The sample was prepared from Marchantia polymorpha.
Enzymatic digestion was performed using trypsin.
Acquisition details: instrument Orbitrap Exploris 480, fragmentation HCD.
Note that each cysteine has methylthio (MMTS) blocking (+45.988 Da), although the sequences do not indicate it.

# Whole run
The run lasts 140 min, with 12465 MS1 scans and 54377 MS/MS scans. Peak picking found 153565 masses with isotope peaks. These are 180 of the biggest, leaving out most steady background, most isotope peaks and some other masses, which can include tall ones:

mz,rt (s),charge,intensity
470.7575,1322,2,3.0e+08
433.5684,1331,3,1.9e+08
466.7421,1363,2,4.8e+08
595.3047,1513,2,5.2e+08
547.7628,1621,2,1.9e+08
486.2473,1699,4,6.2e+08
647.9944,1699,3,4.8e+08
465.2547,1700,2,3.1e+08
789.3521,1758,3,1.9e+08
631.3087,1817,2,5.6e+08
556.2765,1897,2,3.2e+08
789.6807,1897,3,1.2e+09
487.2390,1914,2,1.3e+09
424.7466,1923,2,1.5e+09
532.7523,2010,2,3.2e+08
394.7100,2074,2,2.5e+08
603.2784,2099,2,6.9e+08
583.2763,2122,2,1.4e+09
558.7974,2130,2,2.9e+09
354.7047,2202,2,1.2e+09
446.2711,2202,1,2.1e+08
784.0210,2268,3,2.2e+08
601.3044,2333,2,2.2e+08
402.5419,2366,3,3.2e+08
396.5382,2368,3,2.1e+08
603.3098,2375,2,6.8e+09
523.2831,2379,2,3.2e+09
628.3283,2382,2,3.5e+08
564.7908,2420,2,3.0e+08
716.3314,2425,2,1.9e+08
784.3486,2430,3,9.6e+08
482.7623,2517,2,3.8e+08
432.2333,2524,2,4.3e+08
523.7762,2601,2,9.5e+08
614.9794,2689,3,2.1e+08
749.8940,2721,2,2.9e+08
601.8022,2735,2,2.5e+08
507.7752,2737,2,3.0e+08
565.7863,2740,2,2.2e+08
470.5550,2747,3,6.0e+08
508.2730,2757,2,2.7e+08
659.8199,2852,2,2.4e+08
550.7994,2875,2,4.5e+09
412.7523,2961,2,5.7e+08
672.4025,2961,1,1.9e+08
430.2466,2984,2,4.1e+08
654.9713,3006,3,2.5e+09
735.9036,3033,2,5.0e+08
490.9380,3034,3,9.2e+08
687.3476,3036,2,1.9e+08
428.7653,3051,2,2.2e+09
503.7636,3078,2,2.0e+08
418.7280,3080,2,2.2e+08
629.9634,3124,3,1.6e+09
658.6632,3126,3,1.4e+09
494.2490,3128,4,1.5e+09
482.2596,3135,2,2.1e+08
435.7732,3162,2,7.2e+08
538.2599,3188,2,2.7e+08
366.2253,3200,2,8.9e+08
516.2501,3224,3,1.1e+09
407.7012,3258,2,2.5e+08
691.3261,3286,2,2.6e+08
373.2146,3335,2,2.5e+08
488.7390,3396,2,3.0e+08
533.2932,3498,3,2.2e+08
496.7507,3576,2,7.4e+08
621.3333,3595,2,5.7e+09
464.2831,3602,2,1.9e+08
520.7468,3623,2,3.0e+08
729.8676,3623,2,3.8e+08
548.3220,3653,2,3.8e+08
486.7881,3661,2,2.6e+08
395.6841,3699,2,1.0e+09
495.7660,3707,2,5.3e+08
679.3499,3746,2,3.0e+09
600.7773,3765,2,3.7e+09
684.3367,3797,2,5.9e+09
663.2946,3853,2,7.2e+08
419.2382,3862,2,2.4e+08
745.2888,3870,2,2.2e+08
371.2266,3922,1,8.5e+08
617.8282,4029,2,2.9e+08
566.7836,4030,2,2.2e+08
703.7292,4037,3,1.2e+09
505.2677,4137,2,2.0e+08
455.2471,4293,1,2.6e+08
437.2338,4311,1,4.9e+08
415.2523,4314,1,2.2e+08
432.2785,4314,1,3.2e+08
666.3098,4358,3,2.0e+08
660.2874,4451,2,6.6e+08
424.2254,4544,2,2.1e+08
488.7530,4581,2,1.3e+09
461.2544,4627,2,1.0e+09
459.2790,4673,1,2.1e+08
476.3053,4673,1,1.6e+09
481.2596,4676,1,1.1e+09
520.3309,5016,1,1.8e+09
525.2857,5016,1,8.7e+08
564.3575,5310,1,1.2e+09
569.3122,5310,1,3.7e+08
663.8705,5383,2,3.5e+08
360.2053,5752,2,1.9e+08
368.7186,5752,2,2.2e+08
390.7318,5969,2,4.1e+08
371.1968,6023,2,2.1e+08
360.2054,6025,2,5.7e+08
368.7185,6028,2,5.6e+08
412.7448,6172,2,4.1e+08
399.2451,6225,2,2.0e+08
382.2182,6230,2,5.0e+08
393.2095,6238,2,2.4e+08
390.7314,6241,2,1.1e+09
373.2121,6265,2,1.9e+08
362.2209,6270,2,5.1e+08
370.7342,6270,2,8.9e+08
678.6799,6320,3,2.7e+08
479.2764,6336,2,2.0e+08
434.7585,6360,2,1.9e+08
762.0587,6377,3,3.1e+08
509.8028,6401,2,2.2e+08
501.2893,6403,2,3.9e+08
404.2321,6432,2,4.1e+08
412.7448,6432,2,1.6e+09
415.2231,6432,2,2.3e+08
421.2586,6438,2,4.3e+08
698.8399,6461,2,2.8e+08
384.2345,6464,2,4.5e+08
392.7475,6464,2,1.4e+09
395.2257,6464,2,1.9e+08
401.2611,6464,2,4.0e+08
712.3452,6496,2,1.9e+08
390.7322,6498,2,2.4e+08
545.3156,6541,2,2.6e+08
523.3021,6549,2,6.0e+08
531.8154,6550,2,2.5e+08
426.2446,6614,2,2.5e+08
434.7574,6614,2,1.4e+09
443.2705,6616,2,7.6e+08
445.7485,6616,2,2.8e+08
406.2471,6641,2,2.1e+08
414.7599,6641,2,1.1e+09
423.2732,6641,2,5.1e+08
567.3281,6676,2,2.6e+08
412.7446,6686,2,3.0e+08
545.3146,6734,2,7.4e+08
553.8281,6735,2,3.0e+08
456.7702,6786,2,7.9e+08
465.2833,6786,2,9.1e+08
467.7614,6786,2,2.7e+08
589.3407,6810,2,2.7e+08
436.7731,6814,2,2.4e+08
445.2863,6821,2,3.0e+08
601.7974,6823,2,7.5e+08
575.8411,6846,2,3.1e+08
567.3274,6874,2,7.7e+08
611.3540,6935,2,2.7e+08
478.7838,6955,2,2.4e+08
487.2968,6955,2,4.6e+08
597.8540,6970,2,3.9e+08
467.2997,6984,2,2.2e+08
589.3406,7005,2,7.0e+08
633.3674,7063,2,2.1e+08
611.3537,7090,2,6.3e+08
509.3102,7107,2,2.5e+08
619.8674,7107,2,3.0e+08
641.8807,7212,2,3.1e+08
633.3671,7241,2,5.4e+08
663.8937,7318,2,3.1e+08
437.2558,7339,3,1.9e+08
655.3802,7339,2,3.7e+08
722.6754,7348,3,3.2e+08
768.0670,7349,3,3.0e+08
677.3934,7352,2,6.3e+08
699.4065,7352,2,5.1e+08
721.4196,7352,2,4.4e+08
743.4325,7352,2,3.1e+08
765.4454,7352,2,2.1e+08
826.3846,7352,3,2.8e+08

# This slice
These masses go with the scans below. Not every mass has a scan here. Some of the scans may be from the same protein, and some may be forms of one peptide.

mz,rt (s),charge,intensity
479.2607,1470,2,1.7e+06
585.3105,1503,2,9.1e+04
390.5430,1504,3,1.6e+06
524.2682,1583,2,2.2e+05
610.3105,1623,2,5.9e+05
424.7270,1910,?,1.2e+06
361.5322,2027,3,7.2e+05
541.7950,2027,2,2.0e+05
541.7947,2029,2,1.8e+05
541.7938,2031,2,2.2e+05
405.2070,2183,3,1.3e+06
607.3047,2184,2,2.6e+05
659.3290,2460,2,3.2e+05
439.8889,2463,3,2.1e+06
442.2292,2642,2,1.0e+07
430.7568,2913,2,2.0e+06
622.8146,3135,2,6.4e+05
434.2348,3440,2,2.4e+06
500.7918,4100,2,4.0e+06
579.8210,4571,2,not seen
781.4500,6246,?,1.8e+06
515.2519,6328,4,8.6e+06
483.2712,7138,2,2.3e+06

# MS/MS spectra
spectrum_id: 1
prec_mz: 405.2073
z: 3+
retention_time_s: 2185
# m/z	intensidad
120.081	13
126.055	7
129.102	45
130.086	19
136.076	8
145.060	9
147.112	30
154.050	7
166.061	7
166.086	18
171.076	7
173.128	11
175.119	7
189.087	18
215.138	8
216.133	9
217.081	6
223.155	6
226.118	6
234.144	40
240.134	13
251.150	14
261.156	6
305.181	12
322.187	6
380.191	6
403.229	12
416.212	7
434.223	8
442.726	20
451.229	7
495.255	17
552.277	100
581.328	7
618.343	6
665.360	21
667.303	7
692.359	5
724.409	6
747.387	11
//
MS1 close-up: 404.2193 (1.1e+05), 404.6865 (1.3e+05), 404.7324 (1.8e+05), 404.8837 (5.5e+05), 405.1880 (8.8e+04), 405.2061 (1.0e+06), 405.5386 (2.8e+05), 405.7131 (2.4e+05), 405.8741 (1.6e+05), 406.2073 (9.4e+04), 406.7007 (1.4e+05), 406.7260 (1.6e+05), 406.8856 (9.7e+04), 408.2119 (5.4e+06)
Ions assigned: 147.11 y1 +K | 234.14 y2 +S | 305.18 y3 +A | 434.22 y4 +E | 618.34 y6 +AL | 747.39 y7 +E | 442.73 y8(2+) +H | 217.08 b2 +SE | 667.30 b6 | 129.10 y1-H2O | 130.09 y1-NH3 | 216.13 y2-H2O | 416.21 y4-H2O | 189.09 a2 | 380.19 int ELH | 451.23 int LHEA
Assignment: SELHEALEASK
Probability: 0.99
Protein: Uncharacterized protein (MARPO_0090s0030, A0A2R6WHG7)

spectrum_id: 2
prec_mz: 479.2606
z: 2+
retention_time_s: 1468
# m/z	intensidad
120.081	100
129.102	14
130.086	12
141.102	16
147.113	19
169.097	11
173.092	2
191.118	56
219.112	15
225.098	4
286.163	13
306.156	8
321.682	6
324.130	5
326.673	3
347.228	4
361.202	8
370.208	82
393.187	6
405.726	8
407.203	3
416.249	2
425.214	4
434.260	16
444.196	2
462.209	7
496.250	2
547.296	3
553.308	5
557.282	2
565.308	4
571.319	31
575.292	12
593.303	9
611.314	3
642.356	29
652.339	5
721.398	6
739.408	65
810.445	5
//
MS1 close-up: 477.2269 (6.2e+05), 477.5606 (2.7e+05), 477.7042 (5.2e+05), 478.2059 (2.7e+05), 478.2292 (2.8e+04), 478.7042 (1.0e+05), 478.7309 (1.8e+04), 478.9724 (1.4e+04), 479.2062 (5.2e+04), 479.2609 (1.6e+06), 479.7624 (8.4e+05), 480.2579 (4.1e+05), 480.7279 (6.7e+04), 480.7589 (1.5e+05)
Ions assigned: 147.11 y1 +K | 347.23 y3 +SL | 434.26 y4 +S | 571.32 y5 +H | 286.16 y5(2+) | 642.36 y6 +A | 321.68 y6(2+) | 739.41 y7 +P | 370.21 y7(2+) | 810.45 y8 +A | 405.73 y8(2+) | 219.11 b2 +FA | 129.10 y1-H2O | 130.09 y1-NH3 | 416.25 y4-H2O | 553.31 y5-H2O | 721.40 y7-H2O | 361.20 y7-H2O(2+) | 191.12 a2 | 141.10 int AP-CO | 169.10 int AP | 225.10 int HS | 306.16 int PAH | 393.19 int PAHS | 425.21 int HSSL | 593.30 int PAHSSL | 120.08 immonium F
Assignment: FAPAHSSLK
Probability: 0.99
Protein: MalT-like TPR region domain-containing protein (MARPO_0056s0120, A0A2R6WUZ1)

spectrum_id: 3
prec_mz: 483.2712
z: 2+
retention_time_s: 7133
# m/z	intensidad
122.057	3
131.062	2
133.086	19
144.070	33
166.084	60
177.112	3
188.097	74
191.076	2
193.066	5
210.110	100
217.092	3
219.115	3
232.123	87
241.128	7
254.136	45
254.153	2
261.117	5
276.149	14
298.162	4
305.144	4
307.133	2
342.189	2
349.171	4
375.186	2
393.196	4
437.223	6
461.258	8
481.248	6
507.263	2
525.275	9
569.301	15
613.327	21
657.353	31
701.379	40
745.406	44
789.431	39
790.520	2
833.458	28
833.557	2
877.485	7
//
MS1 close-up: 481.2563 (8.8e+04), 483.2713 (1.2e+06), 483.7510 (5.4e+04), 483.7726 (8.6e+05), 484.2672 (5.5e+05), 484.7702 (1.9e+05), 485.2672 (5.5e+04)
Ions assigned: -
Assignment: no confident match

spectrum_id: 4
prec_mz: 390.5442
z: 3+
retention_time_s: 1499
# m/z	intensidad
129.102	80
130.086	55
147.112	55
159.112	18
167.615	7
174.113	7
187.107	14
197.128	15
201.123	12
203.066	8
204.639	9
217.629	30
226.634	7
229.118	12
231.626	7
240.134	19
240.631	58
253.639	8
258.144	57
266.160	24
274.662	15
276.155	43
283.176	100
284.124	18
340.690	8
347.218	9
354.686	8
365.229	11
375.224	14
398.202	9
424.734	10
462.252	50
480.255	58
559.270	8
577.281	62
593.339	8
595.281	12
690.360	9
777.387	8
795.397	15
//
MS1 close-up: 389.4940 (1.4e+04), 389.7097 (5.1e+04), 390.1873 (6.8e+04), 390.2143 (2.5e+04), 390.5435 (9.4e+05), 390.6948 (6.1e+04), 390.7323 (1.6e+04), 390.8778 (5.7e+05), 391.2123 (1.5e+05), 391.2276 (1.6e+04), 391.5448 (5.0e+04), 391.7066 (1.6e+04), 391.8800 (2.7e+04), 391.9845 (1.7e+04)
Ions assigned: 147.11 y1 +K | 276.16 y2 +E | 375.22 y3 +V | 462.25 y4 +S | 577.28 y5 +D | 690.36 y6 +I | 266.16 b2 +HK | 365.23 b3 +V | 480.26 b4 +D | 240.63 b4(2+) | 593.34 b5 +I | 354.69 b6(2+) +D | 795.40 b7 +S | 398.20 b7(2+) | 129.10 y1-H2O | 130.09 y1-NH3 | 258.14 y2-H2O | 559.27 y5-H2O | 347.22 b3-H2O | 174.11 b3-H2O(2+) | 231.63 b4-H2O(2+) | 777.39 b7-H2O | 159.11 int SV-CO | 187.11 int SV | 201.12 int DI-CO | 203.07 int DS | 229.12 int DI
Assignment: HKVDIDSVEK
Probability: 0.99
Protein: T-complex protein 1 subunit epsilon (AXG93_392s1240, A0A176WSJ9)

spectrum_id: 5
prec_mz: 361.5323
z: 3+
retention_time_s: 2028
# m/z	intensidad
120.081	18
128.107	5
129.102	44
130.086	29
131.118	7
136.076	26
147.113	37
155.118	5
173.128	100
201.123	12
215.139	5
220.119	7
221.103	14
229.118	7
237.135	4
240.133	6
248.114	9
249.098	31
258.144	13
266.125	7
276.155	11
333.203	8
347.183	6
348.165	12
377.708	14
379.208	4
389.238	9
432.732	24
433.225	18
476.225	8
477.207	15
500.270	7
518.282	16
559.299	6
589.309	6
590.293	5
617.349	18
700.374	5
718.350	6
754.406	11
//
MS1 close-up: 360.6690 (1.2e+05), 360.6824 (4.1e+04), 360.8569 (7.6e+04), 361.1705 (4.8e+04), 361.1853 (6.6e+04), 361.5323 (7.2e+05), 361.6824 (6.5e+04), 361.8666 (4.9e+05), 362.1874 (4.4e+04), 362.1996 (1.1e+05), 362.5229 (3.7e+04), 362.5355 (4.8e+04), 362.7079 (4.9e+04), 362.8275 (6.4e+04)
Ions assigned: 147.11 y1 +K | 276.16 y2 +E | 389.24 y3 +L | 518.28 y4 +E | 617.35 y5 +V | 754.41 y6 +H | 377.71 y6(2+) | 201.12 b2 +SL | 129.10 y1-H2O | 130.09 y1-NH3 | 258.14 y2-H2O | 500.27 y4-H2O | 432.73 y7-H2O(2+) | 433.23 y7-NH3(2+) | 173.13 a2 | 229.12 int VE | 237.14 int HV | 266.13 int QH | 379.21 int LQH
Assignment: SLQHVELEK
Probability: 0.99
Protein: Uncharacterized protein (MARPO_0090s0030, A0A2R6WHG7)

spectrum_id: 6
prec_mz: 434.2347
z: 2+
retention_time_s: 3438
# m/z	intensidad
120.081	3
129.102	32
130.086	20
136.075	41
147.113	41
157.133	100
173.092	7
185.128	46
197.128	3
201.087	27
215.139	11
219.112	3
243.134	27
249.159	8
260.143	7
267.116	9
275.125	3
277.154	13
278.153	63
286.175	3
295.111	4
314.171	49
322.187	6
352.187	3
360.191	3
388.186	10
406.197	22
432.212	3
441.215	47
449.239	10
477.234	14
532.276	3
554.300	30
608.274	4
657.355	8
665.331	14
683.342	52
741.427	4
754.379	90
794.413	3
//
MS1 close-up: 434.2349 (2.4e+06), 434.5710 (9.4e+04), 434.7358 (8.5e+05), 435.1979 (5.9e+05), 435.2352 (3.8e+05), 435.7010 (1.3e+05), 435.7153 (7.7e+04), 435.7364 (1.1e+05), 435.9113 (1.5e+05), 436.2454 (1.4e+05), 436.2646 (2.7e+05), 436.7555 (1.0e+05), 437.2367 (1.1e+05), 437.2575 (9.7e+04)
Ions assigned: 147.11 y1 +K | 278.15 y2 +M | 441.22 y3 +Y | 554.30 y4 +L | 683.34 y5 +E | 754.38 y6 +A | 185.13 b2 +LA | 314.17 b3 +E | 129.10 y1-H2O | 130.09 y1-NH3 | 260.14 y2-H2O | 665.33 y5-H2O | 157.13 a2 | 286.18 a3 | 173.09 int AE-CO | 201.09 int AE | 215.14 int EL-CO | 243.13 int EL | 249.16 int LY-CO | 267.12 int YM-CO | 277.15 int LY | 295.11 int YM | 388.19 int ELY-H2O | 406.20 int ELY | 477.23 int AELY | 136.08 immonium Y
Assignment: LAELYMK
Probability: 0.99
Protein: MalT-like TPR region domain-containing protein (MARPO_0056s0120, A0A2R6WUZ1)

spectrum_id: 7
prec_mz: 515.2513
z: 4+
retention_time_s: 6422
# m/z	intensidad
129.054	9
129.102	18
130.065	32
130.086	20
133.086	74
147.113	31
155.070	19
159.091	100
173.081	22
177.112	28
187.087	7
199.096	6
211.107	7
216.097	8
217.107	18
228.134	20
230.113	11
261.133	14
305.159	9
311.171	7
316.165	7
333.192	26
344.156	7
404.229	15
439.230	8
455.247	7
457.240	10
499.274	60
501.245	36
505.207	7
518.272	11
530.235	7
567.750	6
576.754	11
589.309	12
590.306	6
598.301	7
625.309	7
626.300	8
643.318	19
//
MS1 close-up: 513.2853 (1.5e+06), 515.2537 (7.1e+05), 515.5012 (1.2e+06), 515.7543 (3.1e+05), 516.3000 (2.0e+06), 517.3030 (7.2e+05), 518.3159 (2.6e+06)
Ions assigned: -
Assignment: unknown

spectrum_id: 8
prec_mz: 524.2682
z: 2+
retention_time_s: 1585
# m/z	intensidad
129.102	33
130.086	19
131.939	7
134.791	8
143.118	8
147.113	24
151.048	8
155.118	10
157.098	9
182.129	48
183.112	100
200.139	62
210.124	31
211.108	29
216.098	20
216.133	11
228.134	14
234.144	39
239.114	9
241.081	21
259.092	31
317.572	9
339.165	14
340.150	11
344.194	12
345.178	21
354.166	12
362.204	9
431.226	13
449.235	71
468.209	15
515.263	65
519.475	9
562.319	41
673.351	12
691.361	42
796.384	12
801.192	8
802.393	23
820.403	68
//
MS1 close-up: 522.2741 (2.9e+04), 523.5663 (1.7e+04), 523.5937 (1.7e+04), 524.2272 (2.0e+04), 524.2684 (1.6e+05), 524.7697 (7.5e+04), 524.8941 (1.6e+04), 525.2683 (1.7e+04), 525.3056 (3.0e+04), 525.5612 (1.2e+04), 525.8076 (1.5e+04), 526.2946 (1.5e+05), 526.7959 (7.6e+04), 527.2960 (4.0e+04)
Ions assigned: 147.11 y1 +K | 234.14 y2 +S | 362.20 y3 +Q | 449.24 y4 +S | 562.32 y5 +L | 691.36 y6 +E | 820.40 y7 +E | 228.13 b2 +QV | 129.10 y1-H2O | 130.09 y1-NH3 | 216.13 y2-H2O | 344.19 y3-H2O | 345.18 y3-NH3 | 431.23 y4-H2O | 673.35 y6-H2O | 802.39 y7-H2O | 210.12 b2-H2O | 211.11 b2-NH3 | 339.17 b3-H2O | 340.15 b3-NH3 | 468.21 b4-H2O | 796.38 b7-H2O | 200.14 a2 | 515.26 precursor-H2O(2+) | 216.10 int SQ | 241.08 int EE-H2O | 259.09 int EE
Assignment: QVEELSQSK
Probability: 0.99
Protein: Uncharacterized protein (MARPO_0090s0030, A0A2R6WHG7)

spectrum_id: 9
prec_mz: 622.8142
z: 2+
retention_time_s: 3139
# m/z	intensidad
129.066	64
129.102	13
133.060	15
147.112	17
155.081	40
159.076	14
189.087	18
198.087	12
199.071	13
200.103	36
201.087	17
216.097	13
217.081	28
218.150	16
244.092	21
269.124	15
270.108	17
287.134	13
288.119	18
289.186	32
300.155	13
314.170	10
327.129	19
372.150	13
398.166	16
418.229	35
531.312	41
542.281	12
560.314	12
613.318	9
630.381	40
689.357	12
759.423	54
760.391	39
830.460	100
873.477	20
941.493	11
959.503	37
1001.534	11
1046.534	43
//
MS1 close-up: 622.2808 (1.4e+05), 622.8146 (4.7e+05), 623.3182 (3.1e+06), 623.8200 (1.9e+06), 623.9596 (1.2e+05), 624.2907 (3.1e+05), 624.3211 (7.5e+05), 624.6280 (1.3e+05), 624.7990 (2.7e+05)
Ions assigned: 560.31 y5 | 689.36 y6 +E | 760.39 y7 +A | 873.48 y8 +I | 1001.53 y9 +Q | 244.09 b2 +DQ | 372.15 b3 +Q | 216.10 a2
Assignment: DQQIAELSGQR
Probability: 0.90
Protein: Voltage-gated hydrogen channel 1 (Mp_6g04450, A0AAF6BNG2)

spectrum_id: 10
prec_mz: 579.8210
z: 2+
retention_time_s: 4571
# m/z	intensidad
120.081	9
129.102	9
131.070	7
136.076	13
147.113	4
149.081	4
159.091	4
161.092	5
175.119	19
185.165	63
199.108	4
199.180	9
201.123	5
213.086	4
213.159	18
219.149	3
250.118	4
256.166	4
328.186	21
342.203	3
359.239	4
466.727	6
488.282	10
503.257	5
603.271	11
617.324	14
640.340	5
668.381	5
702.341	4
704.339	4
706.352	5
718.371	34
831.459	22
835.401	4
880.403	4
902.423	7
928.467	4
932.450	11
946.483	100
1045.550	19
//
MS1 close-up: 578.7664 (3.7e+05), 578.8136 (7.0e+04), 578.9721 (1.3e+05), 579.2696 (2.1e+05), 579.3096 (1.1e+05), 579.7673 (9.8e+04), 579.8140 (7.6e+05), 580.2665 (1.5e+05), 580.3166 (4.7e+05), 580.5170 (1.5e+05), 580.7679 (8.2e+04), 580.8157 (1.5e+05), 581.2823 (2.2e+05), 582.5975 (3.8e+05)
Ions assigned: 175.12 y1 +R | 359.24 y3 +IA | 488.28 y4 +E | 617.32 y5 +E | 718.37 y6 +T | 831.46 y7 +L | 946.48 y8 +D | 1045.55 y9 +V | 213.16 b2 +IV | 328.19 b3 +D | 928.47 y8-H2O | 185.17 a2
Assignment: IVDLTEEIAR
Probability: 0.99
Protein: Uncharacterized protein (MARPO_0090s0030, A0A2R6WHG7)

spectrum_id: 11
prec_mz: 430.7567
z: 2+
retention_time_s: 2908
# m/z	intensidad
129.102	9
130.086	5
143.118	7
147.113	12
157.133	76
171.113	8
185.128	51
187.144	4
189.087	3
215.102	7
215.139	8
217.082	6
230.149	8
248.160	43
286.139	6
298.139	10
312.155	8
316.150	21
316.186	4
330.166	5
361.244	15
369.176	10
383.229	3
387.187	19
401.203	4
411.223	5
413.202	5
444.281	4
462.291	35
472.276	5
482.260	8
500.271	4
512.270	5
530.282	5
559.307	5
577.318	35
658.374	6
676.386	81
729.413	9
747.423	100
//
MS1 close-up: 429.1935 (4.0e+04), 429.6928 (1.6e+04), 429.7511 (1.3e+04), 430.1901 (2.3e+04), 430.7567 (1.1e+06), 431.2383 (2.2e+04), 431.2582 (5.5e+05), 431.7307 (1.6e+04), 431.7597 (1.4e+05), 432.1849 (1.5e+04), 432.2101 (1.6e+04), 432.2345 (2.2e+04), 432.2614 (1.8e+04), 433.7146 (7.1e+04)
Ions assigned: 147.11 y1 +K | 248.16 y2 +T | 361.24 y3 +L | 462.29 y4 +T | 577.32 y5 +D | 676.39 y6 +V | 747.42 y7 +A | 185.13 b2 +IA | 500.27 b5 +VDT | 129.10 y1-H2O | 130.09 y1-NH3 | 230.15 y2-H2O | 444.28 y4-H2O | 559.31 y5-H2O | 658.37 y6-H2O | 729.41 y7-H2O | 482.26 b5-H2O | 157.13 a2 | 472.28 a5 | 143.12 int AV-CO | 171.11 int AV | 187.14 int TL-CO | 189.09 int DT-CO | 215.10 int VD | 215.14 int TL | 217.08 int DT | 286.14 int AVD | 298.14 int VDT-H2O | 312.16 int DTL-H2O | 316.15 int VDT | 316.19 int TLT | 330.17 int DTL | 387.19 int AVDT
Assignment: IAVDTLTK
Probability: 0.99
Protein: T-complex protein 1 subunit epsilon (AXG93_392s1240, A0A176WSJ9)

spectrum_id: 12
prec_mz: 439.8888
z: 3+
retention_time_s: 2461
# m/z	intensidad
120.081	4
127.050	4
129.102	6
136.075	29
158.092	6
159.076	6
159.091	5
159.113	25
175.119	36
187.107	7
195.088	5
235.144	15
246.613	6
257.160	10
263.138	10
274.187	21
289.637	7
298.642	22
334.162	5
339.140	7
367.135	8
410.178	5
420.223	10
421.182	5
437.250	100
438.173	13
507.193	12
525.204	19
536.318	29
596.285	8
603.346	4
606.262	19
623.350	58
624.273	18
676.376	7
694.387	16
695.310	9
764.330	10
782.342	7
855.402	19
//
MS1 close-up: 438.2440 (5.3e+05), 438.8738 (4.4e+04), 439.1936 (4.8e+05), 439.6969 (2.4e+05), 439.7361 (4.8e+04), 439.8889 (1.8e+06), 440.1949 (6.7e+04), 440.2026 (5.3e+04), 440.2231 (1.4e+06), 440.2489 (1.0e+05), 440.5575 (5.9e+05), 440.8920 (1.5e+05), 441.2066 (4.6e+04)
Ions assigned: 175.12 y1 +R | 274.19 y2 +V | 437.25 y3 +Y | 536.32 y4 +V | 623.35 y5 +S | 694.39 y6 +A | 367.14 b4 | 438.17 b5 +A | 525.20 b6 +S | 624.27 b7 +V | 695.31 b8 +A | 782.34 b9 +S | 158.09 y1-NH3 | 257.16 y2-NH3 | 420.22 y3-NH3 | 676.38 y6-H2O | 507.19 b6-H2O | 606.26 b7-H2O | 764.33 b9-H2O | 339.14 a4 | 410.18 a5 | 159.08 int AS | 159.11 int SV-CO | 187.11 int SV | 195.09 int GH | 235.14 int VY-CO | 263.14 int VY | 136.08 immonium Y
Assignment: GDGHASVASVYVR
Probability: 0.99
Protein: MalT-like TPR region domain-containing protein (MARPO_0056s0120, A0A2R6WUZ1)

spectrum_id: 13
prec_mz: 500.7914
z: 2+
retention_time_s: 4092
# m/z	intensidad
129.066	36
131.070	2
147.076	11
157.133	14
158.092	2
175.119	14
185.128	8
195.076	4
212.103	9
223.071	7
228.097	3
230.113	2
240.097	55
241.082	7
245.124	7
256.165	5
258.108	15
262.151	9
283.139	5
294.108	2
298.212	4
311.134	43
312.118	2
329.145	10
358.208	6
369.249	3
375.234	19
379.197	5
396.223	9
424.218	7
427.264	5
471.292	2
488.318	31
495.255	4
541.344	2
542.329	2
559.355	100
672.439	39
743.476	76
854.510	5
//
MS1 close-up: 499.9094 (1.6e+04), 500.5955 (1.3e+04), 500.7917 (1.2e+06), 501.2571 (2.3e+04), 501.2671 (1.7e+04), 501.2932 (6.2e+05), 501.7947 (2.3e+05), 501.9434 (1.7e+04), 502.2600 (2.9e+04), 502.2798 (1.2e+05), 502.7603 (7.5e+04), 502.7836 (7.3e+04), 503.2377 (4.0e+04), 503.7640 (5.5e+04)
Ions assigned: 175.12 y1 +R | 262.15 y2 +S | 375.23 y3 +L | 488.32 y4 +L | 559.36 y5 +A | 672.44 y6 +I | 743.48 y7 +A | 258.11 b2 +EQ | 329.15 b3 +A | 158.09 y1-NH3 | 245.12 y2-NH3 | 358.21 y3-NH3 | 471.29 y4-NH3 | 541.34 y5-H2O | 542.33 y5-NH3 | 854.51 y8-NH3 | 427.26 y8-H2O(2+) | 240.10 b2-H2O | 241.08 b2-NH3 | 311.13 b3-H2O | 312.12 b3-NH3 | 424.22 b4-H2O | 495.26 b5-H2O | 230.11 a2 | 157.13 int AI-CO | 185.13 int AI | 256.17 int AIA | 298.21 int IAL | 369.25 int AIAL
Assignment: EQAIALLSR
Probability: 0.99
Protein: MalT-like TPR region domain-containing protein (MARPO_0056s0120, A0A2R6WUZ1)

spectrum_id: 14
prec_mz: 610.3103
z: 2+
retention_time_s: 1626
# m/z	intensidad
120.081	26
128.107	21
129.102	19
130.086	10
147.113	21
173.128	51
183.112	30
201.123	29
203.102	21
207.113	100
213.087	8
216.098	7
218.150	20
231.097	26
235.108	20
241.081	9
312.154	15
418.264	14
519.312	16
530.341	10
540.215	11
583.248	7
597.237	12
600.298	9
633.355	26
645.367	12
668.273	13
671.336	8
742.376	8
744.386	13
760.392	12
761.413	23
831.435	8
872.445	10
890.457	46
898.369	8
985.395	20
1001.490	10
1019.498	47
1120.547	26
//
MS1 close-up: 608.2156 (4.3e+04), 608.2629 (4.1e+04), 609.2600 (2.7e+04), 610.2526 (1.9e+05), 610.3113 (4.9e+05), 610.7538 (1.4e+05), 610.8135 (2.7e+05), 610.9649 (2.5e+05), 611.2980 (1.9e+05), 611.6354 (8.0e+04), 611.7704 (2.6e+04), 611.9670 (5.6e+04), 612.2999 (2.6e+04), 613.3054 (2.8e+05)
Ions assigned: 147.11 y1 +K | 218.15 y2 +A | 418.26 y4 +SL | 519.31 y5 +T | 633.36 y6 +N | 761.41 y7 +Q | 890.46 y8 +E | 1019.50 y9 +E | 1120.55 y10 +T | 201.12 b2 +VT | 129.10 y1-H2O | 130.09 y1-NH3 | 744.39 y7-NH3 | 872.45 y8-H2O | 1001.49 y9-H2O | 183.11 b2-H2O | 312.15 b3-H2O | 173.13 a2 | 203.10 int TE-CO | 213.09 int TE-H2O | 216.10 int NT | 231.10 int TE
Assignment: VTEEQNTSLAK
Probability: 0.99
Protein: Uncharacterized protein (MARPO_0090s0030, A0A2R6WHG7)

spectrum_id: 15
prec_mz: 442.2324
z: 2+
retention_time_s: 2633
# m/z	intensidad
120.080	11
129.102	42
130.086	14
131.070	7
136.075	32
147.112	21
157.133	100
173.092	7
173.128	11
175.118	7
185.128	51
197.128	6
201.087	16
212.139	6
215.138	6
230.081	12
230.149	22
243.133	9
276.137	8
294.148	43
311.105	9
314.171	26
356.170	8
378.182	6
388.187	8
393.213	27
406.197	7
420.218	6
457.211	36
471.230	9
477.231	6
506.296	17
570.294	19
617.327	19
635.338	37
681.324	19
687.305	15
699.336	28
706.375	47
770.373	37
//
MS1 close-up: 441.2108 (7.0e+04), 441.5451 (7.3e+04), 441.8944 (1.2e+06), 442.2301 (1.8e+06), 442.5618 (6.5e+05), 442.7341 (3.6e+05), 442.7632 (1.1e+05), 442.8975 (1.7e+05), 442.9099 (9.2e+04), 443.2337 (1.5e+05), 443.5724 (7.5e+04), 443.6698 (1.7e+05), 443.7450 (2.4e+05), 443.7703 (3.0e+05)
Relative to scan 6, this peptide measures about 16.00 Da heavier. The peaks in common include that scan's b2, b3 and y1. Moved by the same mass: scan 6's y2 to 294.15, y3 to 457.21, y4 to 570.29, y5 to 699.34, y6 to 770.37.
Ions assigned: 147.11 y1 +K | 294.15 y2 +M(ox) | 457.21 y3 +Y | 570.29 y4 +L | 699.34 y5 +E | 770.37 y6 +A | 185.13 b2 +LA | 314.17 b3 +E | 129.10 y1-H2O | 130.09 y1-NH3 | 230.15 y2-CH4SO | 276.14 y2-H2O | 393.21 y3-CH4SO | 506.30 y4-CH4SO | 635.34 y5-CH4SO | 681.32 y5-H2O | 706.38 y6-CH4SO | 157.13 a2 | 173.09 int AE-CO | 201.09 int AE | 215.14 int EL-CO | 243.13 int EL | 311.11 int YM(ox) | 388.19 int ELY-H2O | 406.20 int ELY | 477.23 int AELY | 136.08 immonium Y
Assignment: LAELYM(ox)K
Probability: 0.99
Protein: MalT-like TPR region domain-containing protein (MARPO_0056s0120, A0A2R6WUZ1)

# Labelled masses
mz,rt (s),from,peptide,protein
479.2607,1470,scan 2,FAPAHSSLK,MalT-like TPR region domain-containing protein (A0A2R6WUZ1)
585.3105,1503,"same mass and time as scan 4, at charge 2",HKVDIDSVEK,T-complex protein 1 subunit epsilon (A0A176WSJ9)
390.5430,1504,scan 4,HKVDIDSVEK,T-complex protein 1 subunit epsilon (A0A176WSJ9)
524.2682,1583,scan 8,QVEELSQSK,Uncharacterized protein (A0A2R6WHG7)
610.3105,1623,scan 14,VTEEQNTSLAK,Uncharacterized protein (A0A2R6WHG7)
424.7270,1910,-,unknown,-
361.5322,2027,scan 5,SLQHVELEK,Uncharacterized protein (A0A2R6WHG7)
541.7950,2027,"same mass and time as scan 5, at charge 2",SLQHVELEK,Uncharacterized protein (A0A2R6WHG7)
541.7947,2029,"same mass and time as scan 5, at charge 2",SLQHVELEK,Uncharacterized protein (A0A2R6WHG7)
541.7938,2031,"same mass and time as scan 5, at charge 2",SLQHVELEK,Uncharacterized protein (A0A2R6WHG7)
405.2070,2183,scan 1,SELHEALEASK,Uncharacterized protein (A0A2R6WHG7)
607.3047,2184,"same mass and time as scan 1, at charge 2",SELHEALEASK,Uncharacterized protein (A0A2R6WHG7)
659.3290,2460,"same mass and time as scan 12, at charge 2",GDGHASVASVYVR,MalT-like TPR region domain-containing protein (A0A2R6WUZ1)
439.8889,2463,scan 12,GDGHASVASVYVR,MalT-like TPR region domain-containing protein (A0A2R6WUZ1)
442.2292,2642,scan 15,LAELYM(ox)K,MalT-like TPR region domain-containing protein (A0A2R6WUZ1)
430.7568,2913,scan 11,IAVDTLTK,T-complex protein 1 subunit epsilon (A0A176WSJ9)
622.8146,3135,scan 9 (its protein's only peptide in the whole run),DQQIAELSGQR,Voltage-gated hydrogen channel 1 (A0AAF6BNG2) (rests on one peptide)
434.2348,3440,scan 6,LAELYMK,MalT-like TPR region domain-containing protein (A0A2R6WUZ1)
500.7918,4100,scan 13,EQAIALLSR,MalT-like TPR region domain-containing protein (A0A2R6WUZ1)
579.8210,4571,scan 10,IVDLTEEIAR,Uncharacterized protein (A0A2R6WHG7)
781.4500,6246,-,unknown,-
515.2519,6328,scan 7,unknown,-
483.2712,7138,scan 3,unknown,-

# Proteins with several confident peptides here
- Scans 1, 5, 8, 10 and 14: 5 peptides of Uncharacterized protein (MARPO_0090s0030, A0A2R6WHG7). These scans cover residues 400-408, 643-653, 1144-1152, 1234-1244 and 1331-1340 of its 3466 residues.
- Scans 2, 6, 12, 13 and 15: 4 peptides of MalT-like TPR region domain-containing protein (MARPO_0056s0120, A0A2R6WUZ1). These scans cover residues 132-151, 199-207 and 239-247 of its 388 residues.
- Scans 4 and 11: 2 peptides of T-complex protein 1 subunit epsilon (AXG93_392s1240, A0A176WSJ9). These scans cover residues 139-146 and 260-269 of its 535 residues.